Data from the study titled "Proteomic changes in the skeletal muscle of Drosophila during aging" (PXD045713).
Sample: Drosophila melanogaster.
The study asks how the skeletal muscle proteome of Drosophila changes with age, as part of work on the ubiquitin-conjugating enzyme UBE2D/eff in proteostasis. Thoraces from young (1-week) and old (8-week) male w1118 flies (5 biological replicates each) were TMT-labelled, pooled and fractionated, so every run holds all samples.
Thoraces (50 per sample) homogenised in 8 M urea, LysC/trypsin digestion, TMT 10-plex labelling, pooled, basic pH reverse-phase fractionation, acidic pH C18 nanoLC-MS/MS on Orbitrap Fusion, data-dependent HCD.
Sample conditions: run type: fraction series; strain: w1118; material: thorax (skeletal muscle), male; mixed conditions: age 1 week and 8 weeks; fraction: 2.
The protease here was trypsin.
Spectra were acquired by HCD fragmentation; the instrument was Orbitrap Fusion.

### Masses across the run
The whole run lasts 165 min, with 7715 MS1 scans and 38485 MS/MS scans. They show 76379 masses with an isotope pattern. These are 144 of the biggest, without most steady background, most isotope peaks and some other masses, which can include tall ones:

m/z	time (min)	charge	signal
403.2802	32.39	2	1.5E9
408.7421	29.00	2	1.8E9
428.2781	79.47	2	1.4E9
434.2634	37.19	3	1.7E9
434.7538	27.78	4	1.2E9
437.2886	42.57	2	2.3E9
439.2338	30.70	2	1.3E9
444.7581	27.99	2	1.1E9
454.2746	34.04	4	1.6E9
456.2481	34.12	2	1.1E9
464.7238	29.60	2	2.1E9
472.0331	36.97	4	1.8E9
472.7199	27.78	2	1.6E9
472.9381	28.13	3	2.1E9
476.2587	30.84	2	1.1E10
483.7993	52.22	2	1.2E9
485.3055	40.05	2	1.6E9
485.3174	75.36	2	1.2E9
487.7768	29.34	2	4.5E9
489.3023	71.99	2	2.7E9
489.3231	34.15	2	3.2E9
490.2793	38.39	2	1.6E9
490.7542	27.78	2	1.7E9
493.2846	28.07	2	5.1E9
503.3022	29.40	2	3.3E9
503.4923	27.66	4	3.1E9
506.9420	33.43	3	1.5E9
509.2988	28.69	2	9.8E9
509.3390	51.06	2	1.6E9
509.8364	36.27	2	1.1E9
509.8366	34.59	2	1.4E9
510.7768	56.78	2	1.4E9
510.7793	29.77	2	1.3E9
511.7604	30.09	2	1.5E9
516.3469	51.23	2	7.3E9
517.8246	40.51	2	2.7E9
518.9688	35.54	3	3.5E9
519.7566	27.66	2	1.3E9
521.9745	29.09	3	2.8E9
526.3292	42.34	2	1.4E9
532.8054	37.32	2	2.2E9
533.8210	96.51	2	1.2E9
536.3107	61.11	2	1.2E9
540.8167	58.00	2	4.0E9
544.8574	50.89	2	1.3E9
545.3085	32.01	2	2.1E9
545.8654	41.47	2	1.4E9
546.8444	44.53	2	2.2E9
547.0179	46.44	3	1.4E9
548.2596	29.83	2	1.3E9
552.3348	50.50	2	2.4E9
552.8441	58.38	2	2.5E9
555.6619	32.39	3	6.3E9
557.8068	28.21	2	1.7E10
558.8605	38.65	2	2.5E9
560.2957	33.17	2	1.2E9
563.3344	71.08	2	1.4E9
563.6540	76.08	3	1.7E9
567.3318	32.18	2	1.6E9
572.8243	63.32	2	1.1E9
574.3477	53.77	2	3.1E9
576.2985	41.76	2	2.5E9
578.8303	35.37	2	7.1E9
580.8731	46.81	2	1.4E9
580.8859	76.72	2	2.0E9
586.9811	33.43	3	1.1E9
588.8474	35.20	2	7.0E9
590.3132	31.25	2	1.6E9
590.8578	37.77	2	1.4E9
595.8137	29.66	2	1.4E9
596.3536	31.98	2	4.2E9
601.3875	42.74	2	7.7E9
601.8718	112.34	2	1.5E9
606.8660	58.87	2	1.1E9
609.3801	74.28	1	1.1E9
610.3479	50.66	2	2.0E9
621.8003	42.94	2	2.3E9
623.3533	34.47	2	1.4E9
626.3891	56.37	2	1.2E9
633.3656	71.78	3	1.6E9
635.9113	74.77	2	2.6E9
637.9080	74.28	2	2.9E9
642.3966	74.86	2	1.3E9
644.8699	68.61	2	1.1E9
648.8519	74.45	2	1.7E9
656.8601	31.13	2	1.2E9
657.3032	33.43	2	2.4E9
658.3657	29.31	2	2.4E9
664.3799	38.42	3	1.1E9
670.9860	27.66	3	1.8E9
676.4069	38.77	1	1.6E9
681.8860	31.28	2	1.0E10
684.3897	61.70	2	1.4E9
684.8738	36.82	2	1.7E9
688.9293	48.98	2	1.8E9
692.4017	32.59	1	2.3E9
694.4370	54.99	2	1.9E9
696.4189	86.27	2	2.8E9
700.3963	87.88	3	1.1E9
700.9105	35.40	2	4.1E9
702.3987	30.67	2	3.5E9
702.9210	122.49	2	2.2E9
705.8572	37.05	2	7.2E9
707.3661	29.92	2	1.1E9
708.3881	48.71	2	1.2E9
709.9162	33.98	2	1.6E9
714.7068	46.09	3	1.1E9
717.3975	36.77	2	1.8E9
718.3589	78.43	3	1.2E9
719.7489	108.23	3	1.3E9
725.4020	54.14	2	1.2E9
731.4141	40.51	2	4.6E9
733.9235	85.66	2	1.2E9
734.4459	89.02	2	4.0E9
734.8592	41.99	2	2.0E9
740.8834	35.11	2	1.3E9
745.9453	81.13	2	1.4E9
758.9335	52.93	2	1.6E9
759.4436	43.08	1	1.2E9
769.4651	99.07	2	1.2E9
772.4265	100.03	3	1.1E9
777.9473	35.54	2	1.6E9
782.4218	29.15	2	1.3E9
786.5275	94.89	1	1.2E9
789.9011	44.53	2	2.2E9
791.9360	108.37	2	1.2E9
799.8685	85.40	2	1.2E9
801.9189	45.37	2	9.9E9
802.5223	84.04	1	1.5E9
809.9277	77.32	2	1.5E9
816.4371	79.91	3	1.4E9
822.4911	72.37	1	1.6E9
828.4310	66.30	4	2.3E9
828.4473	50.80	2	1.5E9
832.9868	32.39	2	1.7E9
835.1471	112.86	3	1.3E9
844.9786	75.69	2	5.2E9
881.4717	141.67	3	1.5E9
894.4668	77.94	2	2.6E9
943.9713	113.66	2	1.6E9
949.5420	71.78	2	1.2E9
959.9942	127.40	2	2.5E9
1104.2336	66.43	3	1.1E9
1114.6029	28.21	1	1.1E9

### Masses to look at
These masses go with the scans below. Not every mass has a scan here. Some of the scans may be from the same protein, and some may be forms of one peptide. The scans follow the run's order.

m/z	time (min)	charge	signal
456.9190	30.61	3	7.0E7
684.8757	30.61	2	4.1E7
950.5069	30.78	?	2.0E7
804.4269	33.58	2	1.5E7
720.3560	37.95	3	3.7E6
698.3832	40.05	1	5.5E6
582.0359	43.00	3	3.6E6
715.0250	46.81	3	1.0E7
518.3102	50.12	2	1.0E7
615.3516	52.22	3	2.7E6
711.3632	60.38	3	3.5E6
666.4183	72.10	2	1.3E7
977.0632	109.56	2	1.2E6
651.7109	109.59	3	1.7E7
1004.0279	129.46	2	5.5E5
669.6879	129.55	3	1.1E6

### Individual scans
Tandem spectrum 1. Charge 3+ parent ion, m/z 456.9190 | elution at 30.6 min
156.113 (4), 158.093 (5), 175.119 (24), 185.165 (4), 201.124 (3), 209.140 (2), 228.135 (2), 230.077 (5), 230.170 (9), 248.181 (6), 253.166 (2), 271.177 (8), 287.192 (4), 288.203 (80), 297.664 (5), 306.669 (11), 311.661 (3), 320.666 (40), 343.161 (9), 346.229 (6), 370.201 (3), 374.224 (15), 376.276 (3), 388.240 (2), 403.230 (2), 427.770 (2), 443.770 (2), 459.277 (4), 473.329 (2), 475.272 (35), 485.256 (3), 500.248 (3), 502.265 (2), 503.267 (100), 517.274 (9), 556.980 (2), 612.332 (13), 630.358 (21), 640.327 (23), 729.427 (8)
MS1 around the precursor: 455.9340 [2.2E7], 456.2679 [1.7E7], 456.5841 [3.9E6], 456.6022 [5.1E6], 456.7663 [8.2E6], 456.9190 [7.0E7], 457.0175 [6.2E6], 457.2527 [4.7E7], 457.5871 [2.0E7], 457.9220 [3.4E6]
Top candidate: (tmt)-GSEHVINDIR
Match confidence: very high, 99%
From: Carbonic anhydrase (CG6074-RA, H1UU99)
Marked peaks: y1-NH3 (158.093), y1 (175.119), IN internal (228.135), ND internal (230.077), cleaved tag (230.170), y2-NH3 (271.177), b1 (287.192), y2 (288.203), b4-H2O++ (311.661), b4++ (320.666), IND internal (343.161), a2 (346.229), b5++ (370.201), b2 (374.224), y3 (403.230), a3 (475.272), b3-H2O (485.256), y4-NH3 (500.248), b3 (503.267), y4 (517.274), a4 (612.332), y5 (630.358), b4 (640.327), y6 (729.427)

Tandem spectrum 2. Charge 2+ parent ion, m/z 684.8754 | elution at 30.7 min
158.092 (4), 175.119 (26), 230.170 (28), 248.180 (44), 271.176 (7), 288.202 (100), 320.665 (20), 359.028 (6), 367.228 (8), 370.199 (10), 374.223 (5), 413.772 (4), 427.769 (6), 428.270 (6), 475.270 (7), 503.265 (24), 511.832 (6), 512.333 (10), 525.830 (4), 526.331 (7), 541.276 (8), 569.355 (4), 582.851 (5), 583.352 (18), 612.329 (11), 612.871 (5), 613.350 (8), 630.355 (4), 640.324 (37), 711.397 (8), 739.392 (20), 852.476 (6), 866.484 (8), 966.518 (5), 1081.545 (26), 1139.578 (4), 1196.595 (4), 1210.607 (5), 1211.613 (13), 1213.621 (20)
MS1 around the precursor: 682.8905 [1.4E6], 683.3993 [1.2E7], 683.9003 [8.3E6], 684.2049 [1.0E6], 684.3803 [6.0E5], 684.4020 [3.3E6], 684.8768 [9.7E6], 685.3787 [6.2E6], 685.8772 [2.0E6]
The same neutral mass as scan 1, in a different charge state and at about the same time. Recurring here: that scan's b2, b3, b4, b5++, y1, y2 and y5.
Top candidate: (tmt)-GSEHVINDIR
Match confidence: very high, 99%
From: Carbonic anhydrase (CG6074-RA, H1UU99)
Marked peaks: y1-NH3 (158.092), y1 (175.119), cleaved tag (230.170), y2-NH3 (271.176), y2 (288.202), b5++ (370.199), b2 (374.223), a3 (475.270), b3 (503.265), b8++ (541.276), a4 (612.329), y5 (630.355), b4 (640.324), a5 (711.397), b5 (739.392), b6 (852.476), y7 (866.484), b7 (966.518), b8 (1081.545)

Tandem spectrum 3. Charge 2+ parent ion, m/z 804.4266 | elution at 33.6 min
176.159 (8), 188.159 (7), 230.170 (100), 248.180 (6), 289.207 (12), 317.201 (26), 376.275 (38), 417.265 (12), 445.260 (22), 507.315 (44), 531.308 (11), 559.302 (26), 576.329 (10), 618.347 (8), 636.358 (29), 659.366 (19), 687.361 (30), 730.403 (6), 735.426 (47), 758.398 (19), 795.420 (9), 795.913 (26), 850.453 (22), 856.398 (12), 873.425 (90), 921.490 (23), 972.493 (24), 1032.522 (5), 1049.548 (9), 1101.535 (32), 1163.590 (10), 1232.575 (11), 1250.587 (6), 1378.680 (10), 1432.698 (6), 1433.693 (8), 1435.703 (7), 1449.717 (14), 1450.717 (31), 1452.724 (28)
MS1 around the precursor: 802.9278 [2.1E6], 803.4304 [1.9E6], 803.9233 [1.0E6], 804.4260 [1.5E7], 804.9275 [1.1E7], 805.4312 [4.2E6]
Top candidate: (tmt)-SQNQADVEMK(tmt)
Match confidence: very high, 99%
From: FI02132p (Dmel\CG8249, A1ZA52)
Marked peaks: cleaved tag (230.170), a1 (289.207), b1 (317.201), y1 (376.275), a2 (417.265), b2 (445.260), y2 (507.315), a3 (531.308), b3 (559.302), y3-H2O (618.347), y3 (636.358), a4 (659.366), b4 (687.361), a5 (730.403), y4 (735.426), b5 (758.398), precursor-H2O++ (795.420), precursor-NH3++ (795.913), y5 (850.453), b6-NH3 (856.398), b6 (873.425), y6 (921.490), b7 (972.493), y7-NH3 (1032.522), y7 (1049.548), b8 (1101.535), y8 (1163.590), b9 (1232.575)

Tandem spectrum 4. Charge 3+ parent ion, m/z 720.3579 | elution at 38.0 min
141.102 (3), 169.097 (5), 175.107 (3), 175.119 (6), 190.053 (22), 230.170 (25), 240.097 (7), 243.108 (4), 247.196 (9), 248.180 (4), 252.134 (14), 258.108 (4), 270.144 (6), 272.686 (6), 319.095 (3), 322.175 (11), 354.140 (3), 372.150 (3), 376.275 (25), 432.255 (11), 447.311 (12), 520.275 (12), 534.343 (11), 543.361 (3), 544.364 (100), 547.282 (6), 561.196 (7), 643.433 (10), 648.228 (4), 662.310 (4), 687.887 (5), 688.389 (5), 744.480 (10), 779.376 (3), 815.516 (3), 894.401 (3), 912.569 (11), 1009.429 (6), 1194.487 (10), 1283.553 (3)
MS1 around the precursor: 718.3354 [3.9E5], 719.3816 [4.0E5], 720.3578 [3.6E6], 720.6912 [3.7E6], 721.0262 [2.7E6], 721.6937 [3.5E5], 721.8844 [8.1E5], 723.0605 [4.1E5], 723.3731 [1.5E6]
Top candidate: (ac)-M(ox)EQNSTAAGNANPATVPAK(tmt)
Match confidence: very high, 99%
From: RE19335p (CG17493, Q8SXJ8)
Marked peaks: PA-CO internal (141.102), PA internal (169.097), b1 (190.053), cleaved tag (230.170), EQ-H2O internal (240.097), QN internal (243.108), PAT-H2O internal (252.134), EQ internal (258.108), PAT internal (270.144), y3++ (272.686), b2 (319.095), EQN-H2O internal (354.140), EQN internal (372.150), y1 (376.275), y2 (447.311), y3 (544.364), b4 (561.196), y4 (643.433), b5 (648.228), y5 (744.480), y6 (815.516), y7 (912.569)

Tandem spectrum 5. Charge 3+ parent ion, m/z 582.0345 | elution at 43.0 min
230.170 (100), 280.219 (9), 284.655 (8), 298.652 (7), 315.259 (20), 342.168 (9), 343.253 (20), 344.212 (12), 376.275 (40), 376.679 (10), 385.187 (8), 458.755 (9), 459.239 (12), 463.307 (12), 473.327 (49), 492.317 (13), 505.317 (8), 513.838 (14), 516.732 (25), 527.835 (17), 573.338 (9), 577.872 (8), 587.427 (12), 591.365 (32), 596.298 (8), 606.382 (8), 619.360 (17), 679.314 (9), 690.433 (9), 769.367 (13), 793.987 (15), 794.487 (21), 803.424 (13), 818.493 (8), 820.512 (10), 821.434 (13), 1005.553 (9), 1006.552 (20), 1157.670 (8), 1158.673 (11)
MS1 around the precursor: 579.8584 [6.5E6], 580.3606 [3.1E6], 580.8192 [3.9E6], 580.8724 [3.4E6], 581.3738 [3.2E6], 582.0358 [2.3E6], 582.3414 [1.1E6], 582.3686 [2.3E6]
Top candidate: (tmt)-K(tmt)PLEGAVGASK(tmt)
Match confidence: very high, 99%
From: Uncharacterized protein, isoform B (Dmel\CG10600, B7YZX6)
Marked peaks: cleaved tag (230.170), y1 (376.275), y2 (463.307), b5++ (492.317), b6++ (527.835), b1 (587.427), y4 (591.365), y5 (690.433), y7 (818.493), y10 (1157.670)

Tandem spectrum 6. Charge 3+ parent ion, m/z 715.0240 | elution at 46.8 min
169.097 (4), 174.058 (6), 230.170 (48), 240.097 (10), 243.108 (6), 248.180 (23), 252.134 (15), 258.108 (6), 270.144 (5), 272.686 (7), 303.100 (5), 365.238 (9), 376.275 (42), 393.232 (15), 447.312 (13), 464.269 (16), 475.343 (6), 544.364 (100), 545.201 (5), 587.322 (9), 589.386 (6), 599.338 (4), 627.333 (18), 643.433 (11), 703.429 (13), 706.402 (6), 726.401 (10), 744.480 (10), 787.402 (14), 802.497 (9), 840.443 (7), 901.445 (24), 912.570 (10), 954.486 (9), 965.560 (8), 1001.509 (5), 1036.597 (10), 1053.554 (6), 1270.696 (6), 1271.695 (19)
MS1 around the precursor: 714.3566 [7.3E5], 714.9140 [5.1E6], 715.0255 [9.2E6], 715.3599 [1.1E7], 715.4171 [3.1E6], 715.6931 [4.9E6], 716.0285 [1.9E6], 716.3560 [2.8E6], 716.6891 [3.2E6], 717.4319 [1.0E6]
Relative to scan 4, the neutral mass is about 16.00 Da lighter. Recurring here: scan 4's y1, y2, y3, y3++, y4, y5 and y7. Shifted by that mass: that scan's b2 to 303.100, b4 to 545.201.
Top candidate: (ac)-MEQNSTAAGNANPATVPAK(tmt)
Match confidence: very high, 99%
From: RE19335p (CG17493, Q8SXJ8)
Marked peaks: b1 (174.058), cleaved tag (230.170), AGN internal (243.108), PAT-H2O internal (252.134), PAT internal (270.144), y3++ (272.686), b2 (303.100), y1 (376.275), y2 (447.312), y3 (544.364), b4 (545.201), y4 (643.433), y5 (744.480), y7 (912.570)
Probably co-isolated: (tmt)-YAYVNNVK(tmt)/2 at m/z 714.91, with b2 (464.269), y2 (475.343), y3 (589.386), b3 (627.333), y4 (703.429), b4 (726.401), y5 (802.497), b5 (840.443), b6 (954.486), y6 (965.560), y7 (1036.597), b7 (1053.554)

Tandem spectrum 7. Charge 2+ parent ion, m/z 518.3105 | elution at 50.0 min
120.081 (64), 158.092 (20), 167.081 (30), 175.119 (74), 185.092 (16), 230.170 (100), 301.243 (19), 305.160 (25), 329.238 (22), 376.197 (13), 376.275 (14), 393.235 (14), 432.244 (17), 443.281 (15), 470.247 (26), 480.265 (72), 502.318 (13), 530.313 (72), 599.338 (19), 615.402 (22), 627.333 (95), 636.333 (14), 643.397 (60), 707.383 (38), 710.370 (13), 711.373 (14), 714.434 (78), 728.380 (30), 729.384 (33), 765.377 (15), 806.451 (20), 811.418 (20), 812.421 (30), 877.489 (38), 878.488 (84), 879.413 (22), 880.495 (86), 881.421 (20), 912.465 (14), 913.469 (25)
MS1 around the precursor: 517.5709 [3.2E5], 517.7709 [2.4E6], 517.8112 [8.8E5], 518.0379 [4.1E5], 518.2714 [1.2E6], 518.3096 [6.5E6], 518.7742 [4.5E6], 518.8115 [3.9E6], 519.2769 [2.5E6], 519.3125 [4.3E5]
Top candidate: (tmt)-VNSIAFR
Match confidence: high, 85%
Other candidates: another sequence or form - very low, 15%
From: WD repeat-containing protein 26 homolog (CG7611, Q7K0L4)
Marked peaks: immonium F (120.081), y1-NH3 (158.092), y1 (175.119), cleaved tag (230.170), a1 (301.243), y2-NH3 (305.160), b1 (329.238), y3-NH3 (376.197), b2 (443.281), a3 (502.318), b3 (530.313), a4 (615.402), b4 (643.397), y6 (707.383), b5 (714.434)

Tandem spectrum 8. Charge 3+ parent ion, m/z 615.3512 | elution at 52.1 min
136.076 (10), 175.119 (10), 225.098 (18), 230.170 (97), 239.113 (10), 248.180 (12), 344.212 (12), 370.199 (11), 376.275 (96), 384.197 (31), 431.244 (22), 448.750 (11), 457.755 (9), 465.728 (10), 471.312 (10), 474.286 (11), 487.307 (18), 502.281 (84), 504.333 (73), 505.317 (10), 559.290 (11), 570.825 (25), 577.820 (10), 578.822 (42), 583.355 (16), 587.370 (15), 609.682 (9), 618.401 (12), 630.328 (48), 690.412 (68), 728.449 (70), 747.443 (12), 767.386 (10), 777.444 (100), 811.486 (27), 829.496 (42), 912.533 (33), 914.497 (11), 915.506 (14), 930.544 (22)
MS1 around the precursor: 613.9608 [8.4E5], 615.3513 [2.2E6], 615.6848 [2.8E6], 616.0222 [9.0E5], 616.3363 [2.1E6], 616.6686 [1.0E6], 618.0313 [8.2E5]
Top candidate: (tmt)-NSALITTHSWQK(tmt)
Match confidence: very high, 99%
From: Cytochrome b5-related protein (Cyt-b5-r, P19967)
Marked peaks: HS internal (225.098), cleaved tag (230.170), TH internal (239.113), b1 (344.212), y1 (376.275), b2 (431.244), y5-H2O++ (448.750), y5++ (457.755), a3 (474.286), y2-NH3 (487.307), b3 (502.281), y2 (504.333), b9++ (577.820), y3 (690.412), b5 (728.449), y4 (777.444), b6-H2O (811.486), b6 (829.496), b7-H2O (912.533), y5 (914.497), b7 (930.544)
Probably co-isolated: (tmt)-EEAAHYAVELEK(tmt)/3 at m/z 616.34, with y2 (505.317), b3 (559.290), y3 (618.401), b4 (630.328), y4 (747.443), b5 (767.386)

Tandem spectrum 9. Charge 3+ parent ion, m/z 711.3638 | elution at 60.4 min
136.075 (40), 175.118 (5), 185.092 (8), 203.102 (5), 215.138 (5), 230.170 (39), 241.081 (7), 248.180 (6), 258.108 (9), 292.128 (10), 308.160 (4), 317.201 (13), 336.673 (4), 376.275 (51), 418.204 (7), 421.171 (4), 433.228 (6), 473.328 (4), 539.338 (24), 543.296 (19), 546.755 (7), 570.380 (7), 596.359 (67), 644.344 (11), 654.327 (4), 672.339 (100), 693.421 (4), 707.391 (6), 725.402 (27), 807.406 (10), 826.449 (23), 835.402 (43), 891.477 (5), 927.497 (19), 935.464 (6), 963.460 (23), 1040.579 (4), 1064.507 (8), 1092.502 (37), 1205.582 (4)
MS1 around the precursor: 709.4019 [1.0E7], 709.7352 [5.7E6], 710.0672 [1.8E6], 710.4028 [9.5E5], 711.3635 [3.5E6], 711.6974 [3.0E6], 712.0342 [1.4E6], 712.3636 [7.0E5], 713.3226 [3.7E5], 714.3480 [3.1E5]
Top candidate: (tmt)-SPEEYQELTTEGYK(tmt)
Match confidence: very high, 99%
From: arginine kinase (Argk3, Q9VF23)
Marked peaks: immonium Y (136.075), TT-H2O internal (185.092), TT internal (203.102), LT internal (215.138), cleaved tag (230.170), QE internal (258.108), YQ internal (292.128), b1 (317.201), y1 (376.275), EYQ internal (421.171), y2 (539.338), b3 (543.296), y3 (596.359), a4 (644.344), b4-H2O (654.327), b4 (672.339), y4-H2O (707.391), y4 (725.402), a5 (807.406), y5 (826.449), b5 (835.402), y6 (927.497), a6 (935.464), b6 (963.460), y7 (1040.579), a7 (1064.507), b7 (1092.502), b8 (1205.582)

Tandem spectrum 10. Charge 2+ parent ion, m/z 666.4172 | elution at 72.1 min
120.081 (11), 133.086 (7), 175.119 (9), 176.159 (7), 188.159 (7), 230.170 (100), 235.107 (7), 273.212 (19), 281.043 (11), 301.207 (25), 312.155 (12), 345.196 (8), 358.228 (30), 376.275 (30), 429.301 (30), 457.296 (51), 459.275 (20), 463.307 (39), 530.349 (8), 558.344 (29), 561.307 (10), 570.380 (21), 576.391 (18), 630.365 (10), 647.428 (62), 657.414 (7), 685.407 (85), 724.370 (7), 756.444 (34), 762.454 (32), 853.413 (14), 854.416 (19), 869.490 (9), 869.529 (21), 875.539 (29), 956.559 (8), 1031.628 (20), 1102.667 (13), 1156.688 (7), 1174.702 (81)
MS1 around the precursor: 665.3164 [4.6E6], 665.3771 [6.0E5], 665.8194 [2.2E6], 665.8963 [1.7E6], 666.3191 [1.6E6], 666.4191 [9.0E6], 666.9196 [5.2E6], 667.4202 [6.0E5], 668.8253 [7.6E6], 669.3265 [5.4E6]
Top candidate: (tmt)-AGVIDALSK(tmt)
Match confidence: very high, 99%
From: arginine kinase (Argk3, Q9VF23)
Marked peaks: cleaved tag (230.170), a1 (273.212), b1 (301.207), b2 (358.228), y1 (376.275), a3 (429.301), b3 (457.296), y2 (463.307), b4 (570.380), y3 (576.391), y4 (647.428), precursor-H2O++ (657.414), b5 (685.407), b6 (756.444), y5 (762.454), b7 (869.529), y6 (875.539), b8 (956.559), y8 (1031.628)

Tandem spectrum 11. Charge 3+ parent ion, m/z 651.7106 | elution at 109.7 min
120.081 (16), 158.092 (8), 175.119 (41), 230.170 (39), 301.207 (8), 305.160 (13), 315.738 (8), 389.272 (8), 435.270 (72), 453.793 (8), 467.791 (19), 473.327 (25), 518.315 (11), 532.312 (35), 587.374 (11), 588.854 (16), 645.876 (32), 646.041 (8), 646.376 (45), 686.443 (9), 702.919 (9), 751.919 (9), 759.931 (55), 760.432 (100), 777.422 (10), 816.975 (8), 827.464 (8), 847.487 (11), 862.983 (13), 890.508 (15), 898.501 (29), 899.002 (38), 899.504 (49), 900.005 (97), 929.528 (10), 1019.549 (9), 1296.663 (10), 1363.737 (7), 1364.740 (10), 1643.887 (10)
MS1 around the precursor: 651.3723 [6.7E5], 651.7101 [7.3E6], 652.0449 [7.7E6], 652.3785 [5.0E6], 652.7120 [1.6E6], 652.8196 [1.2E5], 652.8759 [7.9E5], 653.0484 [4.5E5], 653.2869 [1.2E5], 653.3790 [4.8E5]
Top candidate: (tmt)-AK(tmt)FEELNLDLFR
Match confidence: very high, 99%
From: Endoplasmic reticulum chaperone BiP (Hsc70-3, P29844)
Marked peaks: immonium F (120.081), y1-NH3 (158.092), y1 (175.119), cleaved tag (230.170), b1 (301.207), y2-NH3 (305.160), y3 (435.270), b4++ (467.791), b5++ (532.312), b6++ (588.854), b7++ (645.876), precursor-NH3+++ (646.041), b7++ iso1 (646.376), b9++ (759.931), b9++ iso1 (760.432), y6 (777.422), y7 (890.508), y8 (1019.549)

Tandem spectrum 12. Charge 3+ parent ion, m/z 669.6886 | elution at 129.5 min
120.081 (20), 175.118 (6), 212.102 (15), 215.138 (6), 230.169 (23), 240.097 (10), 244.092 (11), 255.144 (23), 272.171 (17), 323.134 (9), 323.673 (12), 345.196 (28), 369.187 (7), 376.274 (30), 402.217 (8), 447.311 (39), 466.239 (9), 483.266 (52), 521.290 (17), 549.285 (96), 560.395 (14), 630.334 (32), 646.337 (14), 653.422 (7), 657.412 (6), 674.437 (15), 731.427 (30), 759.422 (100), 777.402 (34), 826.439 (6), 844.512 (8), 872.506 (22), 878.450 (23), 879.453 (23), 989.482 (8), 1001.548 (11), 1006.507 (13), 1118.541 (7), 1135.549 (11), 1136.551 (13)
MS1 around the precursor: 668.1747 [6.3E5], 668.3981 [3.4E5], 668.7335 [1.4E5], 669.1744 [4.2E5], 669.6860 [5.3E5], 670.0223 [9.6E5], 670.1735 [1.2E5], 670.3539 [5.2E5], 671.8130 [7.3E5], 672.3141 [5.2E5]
Top candidate: (tmt)-DGFPLIEQTFFPNPR
Match confidence: very high, 99%
From: Synapsin (Syn, Q24546)
Marked peaks: immonium F (120.081), y1 (175.118), PN internal (212.102), cleaved tag (230.169), y2-NH3 (255.144), y2 (272.171), b1 (345.196), y3-NH3 (369.187), b2 (402.217), y4-NH3 (466.239), y4 (483.266), a3 (521.290), b3 (549.285), y5 (630.334), b4 (646.337), a5 (731.427), b5 (759.422), y6 (777.402), a6 (844.512), b6 (872.506), y7 (878.450), y7 iso1 (879.453), y8-NH3 (989.482), b7 (1001.548), y8 (1006.507), y9 (1135.549), y9 iso1 (1136.551)

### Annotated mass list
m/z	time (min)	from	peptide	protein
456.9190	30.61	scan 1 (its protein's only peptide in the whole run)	(tmt)-GSEHVINDIR	Carbonic anhydrase (H1UU99) (rests on one peptide)
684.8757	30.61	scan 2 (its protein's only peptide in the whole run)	(tmt)-GSEHVINDIR	Carbonic anhydrase (H1UU99) (rests on one peptide)
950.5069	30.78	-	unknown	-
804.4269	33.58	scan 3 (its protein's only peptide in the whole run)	(tmt)-SQNQADVEMK(tmt)	FI02132p (A1ZA52) (rests on one peptide)
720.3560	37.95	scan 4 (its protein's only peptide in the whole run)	(ac)-M(ox)EQNSTAAGNANPATVPAK(tmt)	RE19335p (Q8SXJ8) (rests on one peptide)
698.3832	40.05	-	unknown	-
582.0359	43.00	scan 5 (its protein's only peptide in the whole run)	(tmt)-K(tmt)PLEGAVGASK(tmt)	Uncharacterized protein, isoform B (B7YZX6) (rests on one peptide)
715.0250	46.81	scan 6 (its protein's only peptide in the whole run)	(ac)-MEQNSTAAGNANPATVPAK(tmt)	RE19335p (Q8SXJ8) (rests on one peptide)
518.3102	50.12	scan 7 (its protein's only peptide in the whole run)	(tmt)-VNSIAFR	CG7611 (rests on one peptide)
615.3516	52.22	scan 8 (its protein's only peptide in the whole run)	(tmt)-NSALITTHSWQK(tmt)	Cyt-b5-r (rests on one peptide)
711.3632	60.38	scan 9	(tmt)-SPEEYQELTTEGYK(tmt)	Argk3
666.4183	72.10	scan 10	(tmt)-AGVIDALSK(tmt)	Argk3
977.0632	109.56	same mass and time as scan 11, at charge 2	(tmt)-AK(tmt)FEELNLDLFR	Hsc70-3
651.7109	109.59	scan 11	(tmt)-AK(tmt)FEELNLDLFR	Hsc70-3
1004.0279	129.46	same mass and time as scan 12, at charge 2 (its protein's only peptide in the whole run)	(tmt)-DGFPLIEQTFFPNPR	Syn (rests on one peptide)
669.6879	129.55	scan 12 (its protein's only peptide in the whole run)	(tmt)-DGFPLIEQTFFPNPR	Syn (rests on one peptide)

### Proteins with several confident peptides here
- Scans 9 and 10: 2 peptides of arginine kinase (Argk3, Q9VF23). These scans cover residues 18-26 and 90-103 of its 457 residues.